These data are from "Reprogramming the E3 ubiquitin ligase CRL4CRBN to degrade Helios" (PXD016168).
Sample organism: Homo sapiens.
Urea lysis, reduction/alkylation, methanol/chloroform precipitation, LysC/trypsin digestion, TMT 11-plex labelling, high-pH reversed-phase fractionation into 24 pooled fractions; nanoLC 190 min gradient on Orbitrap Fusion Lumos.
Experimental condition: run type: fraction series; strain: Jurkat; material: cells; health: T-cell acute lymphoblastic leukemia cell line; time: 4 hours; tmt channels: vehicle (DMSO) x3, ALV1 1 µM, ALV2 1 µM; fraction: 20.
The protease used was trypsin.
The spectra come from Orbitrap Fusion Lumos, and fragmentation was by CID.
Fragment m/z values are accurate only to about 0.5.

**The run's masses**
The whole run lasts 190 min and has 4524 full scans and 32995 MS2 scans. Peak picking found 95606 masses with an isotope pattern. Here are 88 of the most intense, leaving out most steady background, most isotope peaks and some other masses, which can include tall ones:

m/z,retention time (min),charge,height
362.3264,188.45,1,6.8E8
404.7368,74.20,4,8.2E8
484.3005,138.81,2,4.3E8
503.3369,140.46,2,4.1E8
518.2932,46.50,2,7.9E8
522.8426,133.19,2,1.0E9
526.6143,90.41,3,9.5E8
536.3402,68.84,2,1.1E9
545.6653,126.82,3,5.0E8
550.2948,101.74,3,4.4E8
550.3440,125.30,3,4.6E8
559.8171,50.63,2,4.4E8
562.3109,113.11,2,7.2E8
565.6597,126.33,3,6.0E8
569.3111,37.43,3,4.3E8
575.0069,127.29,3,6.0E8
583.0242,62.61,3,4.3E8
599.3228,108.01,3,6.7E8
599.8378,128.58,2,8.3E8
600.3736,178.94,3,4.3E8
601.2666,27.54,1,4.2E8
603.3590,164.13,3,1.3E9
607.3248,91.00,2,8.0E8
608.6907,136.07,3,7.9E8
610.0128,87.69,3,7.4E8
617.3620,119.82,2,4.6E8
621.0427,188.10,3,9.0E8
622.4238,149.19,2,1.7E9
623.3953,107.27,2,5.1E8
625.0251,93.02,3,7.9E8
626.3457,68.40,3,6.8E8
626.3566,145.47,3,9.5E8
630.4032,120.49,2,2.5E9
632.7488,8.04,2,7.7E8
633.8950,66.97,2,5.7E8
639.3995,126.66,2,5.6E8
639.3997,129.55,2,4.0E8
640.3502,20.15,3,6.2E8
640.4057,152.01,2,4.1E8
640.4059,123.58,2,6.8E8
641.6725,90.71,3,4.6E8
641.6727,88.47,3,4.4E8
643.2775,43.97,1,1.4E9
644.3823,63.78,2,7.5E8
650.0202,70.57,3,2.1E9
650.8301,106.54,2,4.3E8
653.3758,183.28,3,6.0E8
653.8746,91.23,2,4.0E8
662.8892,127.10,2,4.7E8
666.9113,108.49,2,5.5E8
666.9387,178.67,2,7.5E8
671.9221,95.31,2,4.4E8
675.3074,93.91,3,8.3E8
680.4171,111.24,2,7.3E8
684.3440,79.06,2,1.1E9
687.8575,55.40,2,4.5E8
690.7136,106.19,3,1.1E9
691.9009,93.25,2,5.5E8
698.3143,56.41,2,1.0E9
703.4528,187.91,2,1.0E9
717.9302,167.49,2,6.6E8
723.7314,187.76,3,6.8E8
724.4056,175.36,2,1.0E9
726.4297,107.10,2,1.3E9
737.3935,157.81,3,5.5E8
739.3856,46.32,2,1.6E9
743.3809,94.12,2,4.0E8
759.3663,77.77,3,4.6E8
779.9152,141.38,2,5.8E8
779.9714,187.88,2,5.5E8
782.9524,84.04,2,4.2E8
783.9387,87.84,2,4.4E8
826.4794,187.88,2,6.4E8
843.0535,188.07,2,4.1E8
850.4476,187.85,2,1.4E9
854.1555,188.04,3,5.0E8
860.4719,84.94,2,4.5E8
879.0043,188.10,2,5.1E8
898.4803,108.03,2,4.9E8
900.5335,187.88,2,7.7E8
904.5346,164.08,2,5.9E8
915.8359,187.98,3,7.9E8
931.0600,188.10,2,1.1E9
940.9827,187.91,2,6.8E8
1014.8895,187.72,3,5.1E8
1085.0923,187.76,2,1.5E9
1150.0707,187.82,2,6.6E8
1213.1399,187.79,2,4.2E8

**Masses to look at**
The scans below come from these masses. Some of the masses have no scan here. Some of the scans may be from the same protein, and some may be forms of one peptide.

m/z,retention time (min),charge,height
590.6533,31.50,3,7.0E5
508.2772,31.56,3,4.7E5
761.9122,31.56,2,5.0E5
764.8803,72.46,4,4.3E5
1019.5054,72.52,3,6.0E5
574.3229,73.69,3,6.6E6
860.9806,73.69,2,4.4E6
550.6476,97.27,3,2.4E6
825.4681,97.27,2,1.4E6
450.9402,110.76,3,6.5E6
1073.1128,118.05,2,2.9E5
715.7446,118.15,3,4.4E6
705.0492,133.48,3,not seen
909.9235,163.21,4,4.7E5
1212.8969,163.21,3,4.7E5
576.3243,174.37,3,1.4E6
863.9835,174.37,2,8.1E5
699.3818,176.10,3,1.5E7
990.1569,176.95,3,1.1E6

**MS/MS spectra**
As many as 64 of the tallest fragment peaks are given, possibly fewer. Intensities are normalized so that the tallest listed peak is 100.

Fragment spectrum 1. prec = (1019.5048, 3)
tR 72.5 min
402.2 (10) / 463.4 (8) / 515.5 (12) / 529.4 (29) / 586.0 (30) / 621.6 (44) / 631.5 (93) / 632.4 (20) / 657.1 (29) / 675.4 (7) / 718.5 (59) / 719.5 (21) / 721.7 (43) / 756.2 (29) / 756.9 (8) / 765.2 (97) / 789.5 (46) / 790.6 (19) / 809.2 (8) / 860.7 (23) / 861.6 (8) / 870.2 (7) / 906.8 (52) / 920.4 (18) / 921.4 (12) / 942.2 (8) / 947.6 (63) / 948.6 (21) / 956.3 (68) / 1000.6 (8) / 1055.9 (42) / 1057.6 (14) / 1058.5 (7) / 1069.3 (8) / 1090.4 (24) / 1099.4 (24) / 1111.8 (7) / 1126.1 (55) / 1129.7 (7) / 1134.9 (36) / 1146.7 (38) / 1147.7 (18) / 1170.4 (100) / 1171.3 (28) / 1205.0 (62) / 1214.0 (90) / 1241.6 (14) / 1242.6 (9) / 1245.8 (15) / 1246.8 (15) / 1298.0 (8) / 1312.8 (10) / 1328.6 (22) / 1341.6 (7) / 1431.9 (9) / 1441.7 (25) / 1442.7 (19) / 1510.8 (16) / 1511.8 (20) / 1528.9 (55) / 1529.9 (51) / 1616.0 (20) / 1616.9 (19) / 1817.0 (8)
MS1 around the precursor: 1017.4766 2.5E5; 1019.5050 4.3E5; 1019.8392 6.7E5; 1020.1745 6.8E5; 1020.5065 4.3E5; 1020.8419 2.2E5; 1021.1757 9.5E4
Peptide: [TMT6plex]-GDGSEMNHLAAESPGEVQASAASPASK[TMT6plex] (very strong)
Assigned peaks: 402.2 (b2), 463.4 (y2), 529.4 (b8++), 586.0 (b9++), 621.6 (b10++), 631.5 (y4), 632.4 (y4 isotope), 657.1 (b11++), 675.4 (b5), 718.5 (y5), 719.5 (y5 isotope), 721.7 (b12++), 756.2 (b13-H2O++ or y14-H2O++), 765.2 (y14++ or b13++), 789.5 (y6), 790.6 (y6 isotope), 860.7 (y7), 861.6 (y7 isotope), 906.8 (b16++), 920.4 (b7), 921.4 (b7 isotope), 947.6 (y8), 948.6 (y8 isotope), 956.3 (b17++), 1055.9 (b19++), 1057.6 (b8), 1058.5 (b8 isotope), 1069.3 (y20++), 1099.4 (b20++), 1126.1 (y21++), 1129.7 (y10-NH3), 1134.9 (b21++), 1146.7 (y10), 1147.7 (y10 isotope), 1170.4 (b22++), 1214.0 (b23++), 1241.6 (b10), 1242.6 (b10 isotope), 1245.8 (y11), 1246.8 (y11 isotope), 1298.0 (b25++), 1312.8 (b11), 1328.6 (y25++), 1341.6 (b26++), 1431.9 (y13), 1441.7 (b12), 1442.7 (b12 isotope), 1510.8 (b13-H2O or y14-H2O), 1511.8 (y14-NH3 or b13-NH3), 1528.9 (y14), 1529.9 (y14 isotope), 1616.0 (y15), 1616.9 (y15 isotope)

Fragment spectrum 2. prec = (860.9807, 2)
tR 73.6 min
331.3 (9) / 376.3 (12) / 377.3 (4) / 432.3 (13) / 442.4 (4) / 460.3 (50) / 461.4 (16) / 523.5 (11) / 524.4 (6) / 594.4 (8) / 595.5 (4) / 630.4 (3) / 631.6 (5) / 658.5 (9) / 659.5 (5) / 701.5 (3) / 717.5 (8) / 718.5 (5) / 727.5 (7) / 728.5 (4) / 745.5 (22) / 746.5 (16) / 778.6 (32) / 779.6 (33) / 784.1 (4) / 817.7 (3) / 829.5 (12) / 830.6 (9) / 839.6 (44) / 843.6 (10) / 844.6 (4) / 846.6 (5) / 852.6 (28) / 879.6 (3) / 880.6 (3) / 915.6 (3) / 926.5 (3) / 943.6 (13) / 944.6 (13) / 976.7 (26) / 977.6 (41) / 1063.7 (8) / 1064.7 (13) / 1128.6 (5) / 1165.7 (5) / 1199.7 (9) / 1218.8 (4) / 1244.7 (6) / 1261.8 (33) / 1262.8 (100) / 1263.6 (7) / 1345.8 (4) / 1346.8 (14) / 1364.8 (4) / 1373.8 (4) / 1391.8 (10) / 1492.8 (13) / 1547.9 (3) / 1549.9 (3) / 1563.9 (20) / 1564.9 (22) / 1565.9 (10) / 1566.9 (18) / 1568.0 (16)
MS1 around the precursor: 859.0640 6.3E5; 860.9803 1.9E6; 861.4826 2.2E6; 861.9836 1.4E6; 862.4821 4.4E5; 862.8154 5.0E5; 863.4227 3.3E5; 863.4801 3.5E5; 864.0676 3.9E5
Peptide: [TMT6plex]-TEPTSPTPSAFK[TMT6plex] (very strong)
Assigned peaks: 331.3 (b1), 376.3 (y1), 377.3 (y1 isotope), 432.3 (a2), 442.4 (b2-H2O), 460.3 (b2), 461.4 (b2 isotope), 523.5 (y2), 594.4 (y3), 595.5 (y3 isotope), 630.4 (a4), 631.6 (y10++), 658.5 (b4), 717.5 (a5), 727.5 (b5-H2O), 745.5 (b5), 778.6 (y5), 879.6 (y6), 915.6 (a7), 926.5 (b7-NH3), 943.6 (b7), 976.7 (y7), 1063.7 (y8), 1244.7 (y10-NH3), 1261.8 (y10), 1345.8 (b11), 1373.8 (y11-NH3)

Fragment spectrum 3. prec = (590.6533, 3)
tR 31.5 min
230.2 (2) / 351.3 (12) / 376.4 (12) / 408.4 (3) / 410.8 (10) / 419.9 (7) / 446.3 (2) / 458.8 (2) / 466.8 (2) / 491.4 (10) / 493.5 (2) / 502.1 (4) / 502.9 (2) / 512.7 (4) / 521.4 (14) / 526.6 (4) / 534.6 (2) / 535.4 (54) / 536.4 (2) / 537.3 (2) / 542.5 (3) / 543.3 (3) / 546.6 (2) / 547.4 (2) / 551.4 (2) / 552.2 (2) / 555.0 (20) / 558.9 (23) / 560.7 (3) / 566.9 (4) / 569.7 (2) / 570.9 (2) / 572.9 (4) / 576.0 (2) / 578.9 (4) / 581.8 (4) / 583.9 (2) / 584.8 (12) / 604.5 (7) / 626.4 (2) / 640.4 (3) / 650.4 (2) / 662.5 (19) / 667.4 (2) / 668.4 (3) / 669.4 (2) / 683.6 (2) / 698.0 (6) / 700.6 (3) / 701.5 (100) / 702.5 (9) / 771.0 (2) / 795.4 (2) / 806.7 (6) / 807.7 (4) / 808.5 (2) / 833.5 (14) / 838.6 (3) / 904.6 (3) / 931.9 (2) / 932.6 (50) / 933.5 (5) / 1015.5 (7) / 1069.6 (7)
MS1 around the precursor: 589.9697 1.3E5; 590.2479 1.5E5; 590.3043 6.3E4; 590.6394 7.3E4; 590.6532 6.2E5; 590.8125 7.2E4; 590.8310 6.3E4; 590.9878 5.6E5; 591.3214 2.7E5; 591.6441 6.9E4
Peptide: [TMT6plex]-SETDGNVHPLDK[TMT6plex] (very strong)
Assigned peaks: 351.3 (y4++ or y7+++), 376.4 (y1), 419.9 (y5++), 491.4 (y2), 535.4 (b8++), 555.0 (y8++), 584.8 (parent-H2O+++), 604.5 (y3), 640.4 (b10++), 662.5 (b4), 698.0 (b11++), 701.5 (y4), 702.5 (y4 isotope), 833.5 (b6), 838.6 (y5), 932.6 (b7), 933.5 (b7 isotope), 1069.6 (b8)

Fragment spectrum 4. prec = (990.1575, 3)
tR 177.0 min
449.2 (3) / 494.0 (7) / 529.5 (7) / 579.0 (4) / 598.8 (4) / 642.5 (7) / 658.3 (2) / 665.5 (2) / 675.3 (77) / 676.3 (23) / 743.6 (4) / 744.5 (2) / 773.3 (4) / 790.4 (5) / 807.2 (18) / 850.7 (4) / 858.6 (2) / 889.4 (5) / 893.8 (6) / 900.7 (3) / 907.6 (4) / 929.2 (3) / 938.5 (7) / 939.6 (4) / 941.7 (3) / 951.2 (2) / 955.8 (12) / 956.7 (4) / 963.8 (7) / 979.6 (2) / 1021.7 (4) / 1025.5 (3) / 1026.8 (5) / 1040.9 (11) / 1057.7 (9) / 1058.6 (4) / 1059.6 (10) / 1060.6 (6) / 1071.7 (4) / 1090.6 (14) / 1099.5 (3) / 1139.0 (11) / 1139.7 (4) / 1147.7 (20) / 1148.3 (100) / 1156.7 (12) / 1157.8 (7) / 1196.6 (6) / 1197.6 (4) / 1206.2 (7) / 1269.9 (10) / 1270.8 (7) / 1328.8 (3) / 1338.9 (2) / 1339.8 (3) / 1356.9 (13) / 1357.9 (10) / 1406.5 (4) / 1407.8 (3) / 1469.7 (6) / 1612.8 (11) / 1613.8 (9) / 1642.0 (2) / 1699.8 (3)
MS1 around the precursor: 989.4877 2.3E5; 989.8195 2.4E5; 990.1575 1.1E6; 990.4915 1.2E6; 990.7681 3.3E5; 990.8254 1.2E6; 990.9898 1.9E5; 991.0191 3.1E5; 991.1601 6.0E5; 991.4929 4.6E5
Peptide: [TMT6plex]-EGLLTNEAVLSPGMMHGIVDPENC[Carbamidomethyl]R (very strong)
Assigned peaks: 449.2 (y3), 529.5 (b3), 598.8 (y10++), 642.5 (b4), 658.3 (y5-NH3), 675.3 (y5), 676.3 (y5 isotope), 743.6 (b5), 744.5 (b5 isotope), 790.4 (y6), 807.2 (y14++), 889.4 (y7), 955.8 (b16++), 1040.9 (b18++), 1057.7 (b8), 1058.6 (b8 isotope), 1059.6 (y9), 1060.6 (y9 isotope), 1090.6 (b19++), 1139.0 (b20-H2O++ or b20-NH3++), 1139.7 (b9-NH3), 1147.7 (b20++), 1156.7 (b9), 1157.8 (b9 isotope), 1196.6 (y10), 1197.6 (y10 isotope), 1269.9 (b10), 1270.8 (b10 isotope), 1338.9 (b11-H2O), 1339.8 (b11-NH3), 1356.9 (b11), 1357.9 (b11 isotope), 1612.8 (y14), 1613.8 (y14 isotope), 1642.0 (b14), 1699.8 (y15)

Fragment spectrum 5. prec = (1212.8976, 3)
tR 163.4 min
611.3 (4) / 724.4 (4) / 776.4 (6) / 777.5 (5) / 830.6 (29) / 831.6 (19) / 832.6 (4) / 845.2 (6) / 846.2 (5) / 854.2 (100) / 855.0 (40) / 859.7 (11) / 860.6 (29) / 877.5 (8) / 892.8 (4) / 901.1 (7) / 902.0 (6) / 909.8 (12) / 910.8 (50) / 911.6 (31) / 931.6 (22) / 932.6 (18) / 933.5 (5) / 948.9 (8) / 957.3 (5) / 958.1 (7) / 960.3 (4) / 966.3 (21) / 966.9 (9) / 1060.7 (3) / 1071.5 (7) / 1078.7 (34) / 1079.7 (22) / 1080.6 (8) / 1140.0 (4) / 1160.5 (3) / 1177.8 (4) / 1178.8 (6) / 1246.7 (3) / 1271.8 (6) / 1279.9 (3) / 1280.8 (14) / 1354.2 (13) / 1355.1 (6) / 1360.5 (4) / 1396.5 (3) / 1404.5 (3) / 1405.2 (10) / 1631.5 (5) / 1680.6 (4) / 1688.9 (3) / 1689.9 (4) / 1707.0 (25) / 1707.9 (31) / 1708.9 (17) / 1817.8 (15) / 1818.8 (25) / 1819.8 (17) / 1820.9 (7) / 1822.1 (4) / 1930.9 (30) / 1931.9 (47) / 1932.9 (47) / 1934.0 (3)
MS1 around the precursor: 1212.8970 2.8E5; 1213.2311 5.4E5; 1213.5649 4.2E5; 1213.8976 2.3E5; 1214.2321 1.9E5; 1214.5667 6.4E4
Peptide: [TMT6plex]-C[Carbamidomethyl]DDSFGC[Carbamidomethyl]SSNSSNAVIPSDETVFTPVEEK[TMT6plex] (strong)
Assigned peaks: 830.6 (y5), 831.6 (y5 isotope), 854.2 (y13++), 859.7 (b14++), 909.8 (b15++), 910.8 (y14++), 931.6 (y6), 960.3 (y15++), 966.3 (b16++), 1060.7 (y7-H2O), 1071.5 (b7), 1078.7 (y7), 1079.7 (y7 isotope), 1177.8 (y8), 1631.5 (b28++), 1688.9 (y13-H2O), 1689.9 (y13-NH3), 1707.0 (y13), 1707.9 (y13 isotope), 1817.8 (b15), 1930.9 (b16)

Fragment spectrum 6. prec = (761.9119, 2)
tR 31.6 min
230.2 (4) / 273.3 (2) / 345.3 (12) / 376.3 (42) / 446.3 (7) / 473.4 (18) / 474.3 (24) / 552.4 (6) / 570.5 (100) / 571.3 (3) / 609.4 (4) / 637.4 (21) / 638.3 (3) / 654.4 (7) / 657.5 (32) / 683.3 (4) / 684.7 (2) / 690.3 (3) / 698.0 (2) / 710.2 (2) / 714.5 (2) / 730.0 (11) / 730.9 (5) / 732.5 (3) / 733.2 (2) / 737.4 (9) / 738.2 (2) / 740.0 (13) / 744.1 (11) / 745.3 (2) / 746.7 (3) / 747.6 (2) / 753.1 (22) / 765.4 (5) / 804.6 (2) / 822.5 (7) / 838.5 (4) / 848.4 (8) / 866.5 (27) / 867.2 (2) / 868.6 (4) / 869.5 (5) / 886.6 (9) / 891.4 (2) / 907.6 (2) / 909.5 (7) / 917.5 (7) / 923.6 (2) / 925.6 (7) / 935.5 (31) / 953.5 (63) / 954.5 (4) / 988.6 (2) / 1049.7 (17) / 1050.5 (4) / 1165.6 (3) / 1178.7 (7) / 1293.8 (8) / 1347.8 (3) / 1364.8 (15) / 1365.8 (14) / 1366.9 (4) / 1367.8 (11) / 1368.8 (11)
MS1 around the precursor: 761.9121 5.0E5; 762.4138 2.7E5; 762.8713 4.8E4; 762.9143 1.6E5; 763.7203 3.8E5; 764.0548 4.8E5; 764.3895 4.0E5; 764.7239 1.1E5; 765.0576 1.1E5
Peptide: [TMT6plex]-DEYQTSPPK[TMT6plex] (very strong)
Assigned peaks: 345.3 (b1), 376.3 (y1), 446.3 (a2), 473.4 (y2), 474.3 (b2), 552.4 (y3-H2O), 570.5 (y3), 571.3 (y3 isotope), 609.4 (a3), 637.4 (b3), 638.3 (b3 isotope), 657.5 (y4), 737.4 (a4), 753.1 (parent-H2O++), 765.4 (b4), 838.5 (a5), 848.4 (b5-H2O), 866.5 (b5), 868.6 (y6-H2O), 869.5 (y6-NH3), 886.6 (y6), 925.6 (a6), 935.5 (b6-H2O), 953.5 (b6), 954.5 (b6 isotope), 1049.7 (y7), 1050.5 (b7), 1178.7 (y8)

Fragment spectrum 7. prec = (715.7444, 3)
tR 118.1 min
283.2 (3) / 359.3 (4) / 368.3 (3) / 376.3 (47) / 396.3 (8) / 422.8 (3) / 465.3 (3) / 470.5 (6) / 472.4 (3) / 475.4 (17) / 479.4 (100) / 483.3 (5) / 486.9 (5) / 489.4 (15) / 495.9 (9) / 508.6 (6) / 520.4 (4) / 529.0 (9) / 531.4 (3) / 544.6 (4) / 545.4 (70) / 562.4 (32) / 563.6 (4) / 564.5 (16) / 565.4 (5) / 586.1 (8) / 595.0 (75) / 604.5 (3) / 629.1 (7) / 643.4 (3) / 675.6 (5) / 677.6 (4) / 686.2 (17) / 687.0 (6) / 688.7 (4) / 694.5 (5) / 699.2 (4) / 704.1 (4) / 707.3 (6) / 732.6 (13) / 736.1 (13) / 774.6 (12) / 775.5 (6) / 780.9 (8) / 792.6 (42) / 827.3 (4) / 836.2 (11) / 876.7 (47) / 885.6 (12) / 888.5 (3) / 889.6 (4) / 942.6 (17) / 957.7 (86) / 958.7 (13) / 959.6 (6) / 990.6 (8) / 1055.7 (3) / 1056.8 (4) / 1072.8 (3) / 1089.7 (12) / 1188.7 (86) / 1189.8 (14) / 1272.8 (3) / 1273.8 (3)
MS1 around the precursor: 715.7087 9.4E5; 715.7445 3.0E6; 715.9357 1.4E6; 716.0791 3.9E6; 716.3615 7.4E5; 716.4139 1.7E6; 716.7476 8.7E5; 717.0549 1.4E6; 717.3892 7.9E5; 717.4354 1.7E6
Peptide: [TMT6plex]-IEESSSQVVPQGISVK[TMT6plex] (very strong)
Assigned peaks: 359.3 (y1-NH3), 376.3 (y1), 472.4 (b2), 475.4 (y2), 479.4 (y7++), 495.9 (b7++), 529.0 (y8++), 545.4 (b8++), 562.4 (y3), 563.6 (y3 isotope), 595.0 (b9++), 643.4 (b10++), 675.6 (y4), 686.2 (y11++), 732.6 (y5), 736.1 (b12++), 792.6 (b13++), 836.2 (b14++), 876.7 (b15-H2O++), 885.6 (b15++), 957.7 (y7), 958.7 (y7 isotope), 990.6 (b7), 1056.8 (y8), 1089.7 (b8), 1188.7 (b9), 1189.8 (b9 isotope)

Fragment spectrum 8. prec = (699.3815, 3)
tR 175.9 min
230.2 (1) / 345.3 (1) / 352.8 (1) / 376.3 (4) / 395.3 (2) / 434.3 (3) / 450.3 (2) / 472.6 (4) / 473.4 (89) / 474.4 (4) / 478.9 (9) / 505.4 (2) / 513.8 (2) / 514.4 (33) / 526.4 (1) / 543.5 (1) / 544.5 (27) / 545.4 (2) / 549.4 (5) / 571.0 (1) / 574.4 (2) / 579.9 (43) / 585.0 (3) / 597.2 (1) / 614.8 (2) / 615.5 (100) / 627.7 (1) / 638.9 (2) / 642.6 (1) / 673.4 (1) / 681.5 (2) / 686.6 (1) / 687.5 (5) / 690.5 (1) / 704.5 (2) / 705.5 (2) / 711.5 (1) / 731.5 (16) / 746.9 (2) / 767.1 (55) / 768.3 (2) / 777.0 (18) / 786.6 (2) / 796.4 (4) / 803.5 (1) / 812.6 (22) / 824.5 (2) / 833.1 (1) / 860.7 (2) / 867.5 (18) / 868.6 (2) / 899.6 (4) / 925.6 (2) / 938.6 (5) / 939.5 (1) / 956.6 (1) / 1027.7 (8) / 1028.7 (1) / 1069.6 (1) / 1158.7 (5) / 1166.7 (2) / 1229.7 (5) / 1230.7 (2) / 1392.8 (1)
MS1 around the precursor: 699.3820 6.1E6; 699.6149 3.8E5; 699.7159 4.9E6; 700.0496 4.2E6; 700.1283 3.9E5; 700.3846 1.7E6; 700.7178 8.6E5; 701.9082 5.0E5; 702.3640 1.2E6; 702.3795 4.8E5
Peptide: [TMT6plex]-AGSVELLGAMAYC[Carbamidomethyl]APK[TMT6plex] (very strong)
Assigned peaks: 376.3 (y1), 434.3 (y5++), 473.4 (y2), 474.4 (y2 isotope), 478.9 (b8++), 505.4 (b9-H2O++), 514.4 (b9++), 544.5 (y3), 545.4 (y3 isotope), 579.9 (b10++), 615.5 (b11++), 687.5 (y4-NH3), 704.5 (y4), 777.0 (y12++ or b13++), 786.6 (b6), 812.6 (b14++), 867.5 (y5), 868.6 (y5 isotope), 899.6 (b7), 938.6 (y6), 939.5 (y6 isotope), 956.6 (b8), 1027.7 (b9), 1028.7 (b9 isotope), 1158.7 (b10), 1229.7 (b11), 1230.7 (b11 isotope)

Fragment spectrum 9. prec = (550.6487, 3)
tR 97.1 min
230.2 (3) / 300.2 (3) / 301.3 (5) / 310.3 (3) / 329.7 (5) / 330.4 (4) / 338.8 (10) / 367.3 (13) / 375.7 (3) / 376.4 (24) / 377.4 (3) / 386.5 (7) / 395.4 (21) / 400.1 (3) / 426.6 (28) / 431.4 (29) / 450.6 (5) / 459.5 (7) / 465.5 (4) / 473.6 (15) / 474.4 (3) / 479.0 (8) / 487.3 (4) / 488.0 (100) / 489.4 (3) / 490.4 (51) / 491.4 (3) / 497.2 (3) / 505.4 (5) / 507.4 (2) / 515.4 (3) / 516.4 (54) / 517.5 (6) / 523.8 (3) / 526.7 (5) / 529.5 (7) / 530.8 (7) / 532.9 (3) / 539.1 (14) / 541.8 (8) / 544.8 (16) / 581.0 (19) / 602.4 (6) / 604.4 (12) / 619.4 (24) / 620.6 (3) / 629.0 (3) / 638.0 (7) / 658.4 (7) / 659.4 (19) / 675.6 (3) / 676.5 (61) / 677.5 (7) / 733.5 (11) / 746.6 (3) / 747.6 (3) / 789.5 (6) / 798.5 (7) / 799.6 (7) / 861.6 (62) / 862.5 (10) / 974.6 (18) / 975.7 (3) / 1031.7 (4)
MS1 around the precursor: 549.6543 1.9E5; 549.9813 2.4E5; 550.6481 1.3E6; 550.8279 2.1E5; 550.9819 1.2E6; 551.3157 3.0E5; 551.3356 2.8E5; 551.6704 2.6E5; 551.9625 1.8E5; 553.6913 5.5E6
Peptide: [TMT6plex]-FQVEQIGENK[TMT6plex] (very strong)
Assigned peaks: 338.8 (y4++), 367.3 (b4++), 376.4 (y1), 395.4 (y5++), 431.4 (b5++), 459.5 (y6++), 479.0 (b6-H2O++), 488.0 (b6++), 490.4 (y2), 491.4 (y2 isotope), 505.4 (b2), 516.4 (b7++), 523.8 (y7++), 544.8 (parent-H2O+++), 581.0 (b8++), 602.4 (y3-NH3), 604.4 (b3), 619.4 (y3), 620.6 (y3 isotope), 658.4 (y4-H2O), 659.4 (y4-NH3), 676.5 (y4), 677.5 (y4 isotope), 733.5 (b4), 789.5 (y5), 861.6 (b5), 862.5 (b5 isotope), 974.6 (b6), 975.7 (b6 isotope), 1031.7 (b7)

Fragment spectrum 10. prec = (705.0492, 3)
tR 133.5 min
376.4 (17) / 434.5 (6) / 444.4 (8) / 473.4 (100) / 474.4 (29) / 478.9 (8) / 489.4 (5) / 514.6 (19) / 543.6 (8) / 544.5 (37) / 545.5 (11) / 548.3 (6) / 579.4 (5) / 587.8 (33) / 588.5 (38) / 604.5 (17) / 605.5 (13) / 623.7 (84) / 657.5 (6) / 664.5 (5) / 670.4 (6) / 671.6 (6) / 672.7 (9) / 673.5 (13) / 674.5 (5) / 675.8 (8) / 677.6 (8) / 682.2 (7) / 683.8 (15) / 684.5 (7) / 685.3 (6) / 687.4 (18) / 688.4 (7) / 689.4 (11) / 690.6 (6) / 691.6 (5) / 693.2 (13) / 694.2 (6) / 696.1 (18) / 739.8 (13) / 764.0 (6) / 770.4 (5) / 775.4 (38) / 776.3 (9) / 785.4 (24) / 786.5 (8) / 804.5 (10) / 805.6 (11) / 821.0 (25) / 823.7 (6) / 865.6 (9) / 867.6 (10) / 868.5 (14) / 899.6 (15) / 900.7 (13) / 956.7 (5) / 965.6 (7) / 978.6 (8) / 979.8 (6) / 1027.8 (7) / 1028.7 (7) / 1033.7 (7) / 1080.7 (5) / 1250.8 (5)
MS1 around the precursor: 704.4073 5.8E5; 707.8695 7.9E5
Peptide: [TMT6plex]-AGSVELLGAM[Oxidation]AYC[Carbamidomethyl]APK[TMT6plex] at M+1 (very strong)
Assigned peaks: 376.4 (y1), 473.4 (y2), 474.4 (y2 isotope), 478.9 (b8++), 514.6 (b9++), 543.6 (y7++), 544.5 (y3 or b4), 587.8 (b10++), 623.7 (b11++), 673.5 (b5), 674.5 (b5 isotope), 687.4 (y4-NH3), 688.4 (y4-NH3 isotope), 696.1 (b12-H2O++), 785.4 (y12++ or b13++), 867.6 (y5), 899.6 (b7), 956.7 (b8), 1027.8 (b9)

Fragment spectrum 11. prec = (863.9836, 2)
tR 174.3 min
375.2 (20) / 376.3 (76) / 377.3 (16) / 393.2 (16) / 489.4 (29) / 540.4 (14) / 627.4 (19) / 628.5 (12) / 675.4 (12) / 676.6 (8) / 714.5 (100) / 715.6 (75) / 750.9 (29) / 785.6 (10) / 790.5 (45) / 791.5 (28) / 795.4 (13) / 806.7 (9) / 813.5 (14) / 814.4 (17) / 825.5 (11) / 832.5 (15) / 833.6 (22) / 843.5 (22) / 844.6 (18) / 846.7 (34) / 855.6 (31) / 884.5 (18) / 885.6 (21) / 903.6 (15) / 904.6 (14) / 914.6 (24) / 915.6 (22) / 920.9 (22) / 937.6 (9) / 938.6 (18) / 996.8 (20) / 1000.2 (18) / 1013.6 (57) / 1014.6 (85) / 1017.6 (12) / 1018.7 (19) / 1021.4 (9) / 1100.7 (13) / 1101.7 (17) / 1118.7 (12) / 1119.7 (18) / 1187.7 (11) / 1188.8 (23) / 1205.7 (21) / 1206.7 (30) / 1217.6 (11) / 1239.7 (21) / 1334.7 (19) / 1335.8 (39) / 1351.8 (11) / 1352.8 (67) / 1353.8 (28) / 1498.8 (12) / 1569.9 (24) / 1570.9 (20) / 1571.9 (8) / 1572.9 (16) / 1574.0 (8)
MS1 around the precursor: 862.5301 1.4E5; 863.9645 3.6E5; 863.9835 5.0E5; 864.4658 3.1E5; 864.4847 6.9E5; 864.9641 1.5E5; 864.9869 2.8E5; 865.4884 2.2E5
Peptide: [TMT6plex]-YFSWAEPQLK[TMT6plex] (very strong)
Assigned peaks: 376.3 (y1), 377.3 (y1 isotope), 393.2 (b1), 489.4 (y2), 540.4 (b2), 627.4 (b3), 714.5 (y4), 795.4 (b4-H2O), 813.5 (b4), 825.5 (y5-H2O), 843.5 (y5), 884.5 (b5), 914.6 (y6), 1013.6 (b6), 1100.7 (y7), 1187.7 (y8), 1334.7 (y9), 1351.8 (b9)

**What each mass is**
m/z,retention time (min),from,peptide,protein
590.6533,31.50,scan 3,[TMT6plex]-SETDGNVHPLDK[TMT6plex],MACF1
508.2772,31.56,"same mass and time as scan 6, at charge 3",[TMT6plex]-DEYQTSPPK[TMT6plex],MACF1
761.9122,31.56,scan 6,[TMT6plex]-DEYQTSPPK[TMT6plex],MACF1
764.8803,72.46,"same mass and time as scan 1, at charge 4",[TMT6plex]-GDGSEMNHLAAESPGEVQASAASPASK[TMT6plex],MAP3K1
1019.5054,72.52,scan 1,[TMT6plex]-GDGSEMNHLAAESPGEVQASAASPASK[TMT6plex],MAP3K1
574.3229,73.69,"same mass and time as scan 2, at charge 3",[TMT6plex]-TEPTSPTPSAFK[TMT6plex],PROSER1
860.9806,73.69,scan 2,[TMT6plex]-TEPTSPTPSAFK[TMT6plex],PROSER1
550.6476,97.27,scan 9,[TMT6plex]-FQVEQIGENK[TMT6plex],MACF1
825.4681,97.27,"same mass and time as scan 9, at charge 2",[TMT6plex]-FQVEQIGENK[TMT6plex],MACF1
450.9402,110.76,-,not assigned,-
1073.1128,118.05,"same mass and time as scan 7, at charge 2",[TMT6plex]-IEESSSQVVPQGISVK[TMT6plex],MACF1
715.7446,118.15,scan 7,[TMT6plex]-IEESSSQVVPQGISVK[TMT6plex],MACF1
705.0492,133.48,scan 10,[TMT6plex]-AGSVELLGAM[Oxidation]AYC[Carbamidomethyl]APK[TMT6plex] at M+1,GCN1
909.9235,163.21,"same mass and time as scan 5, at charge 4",[TMT6plex]-C[Carbamidomethyl]DDSFGC[Carbamidomethyl]SSNSSNAVIPSDETVFTPVEEK[TMT6plex],MAP3K1
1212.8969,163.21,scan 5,[TMT6plex]-C[Carbamidomethyl]DDSFGC[Carbamidomethyl]SSNSSNAVIPSDETVFTPVEEK[TMT6plex],MAP3K1
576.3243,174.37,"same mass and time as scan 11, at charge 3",[TMT6plex]-YFSWAEPQLK[TMT6plex],PROSER1
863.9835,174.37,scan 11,[TMT6plex]-YFSWAEPQLK[TMT6plex],PROSER1
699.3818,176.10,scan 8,[TMT6plex]-AGSVELLGAMAYC[Carbamidomethyl]APK[TMT6plex],GCN1
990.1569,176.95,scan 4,[TMT6plex]-EGLLTNEAVLSPGMMHGIVDPENC[Carbamidomethyl]R,MACF1

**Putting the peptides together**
- Scans 1 and 5: 2 peptides of Mitogen-activated protein kinase kinase kinase 1 (MAP3K1, Q13233). These scans cover residues 220-246 and 1091-1119 of its 1512 residues.
- Scans 2 and 11: 2 peptides of Proline and serine-rich protein 1 (PROSER1, Q86XN7). These scans cover residues 44-53 and 609-620 of its 944 residues.
- Scans 3, 4, 6, 7 and 9: 5 peptides of Microtubule-actin cross-linking factor 1, isoforms 1/2/3/4/5 (MACF1, Q9UPN3). These scans cover residues 2001-2009, 2220-2231, 2606-2630, 3046-3061 and 7139-7148 of its 7388 residues.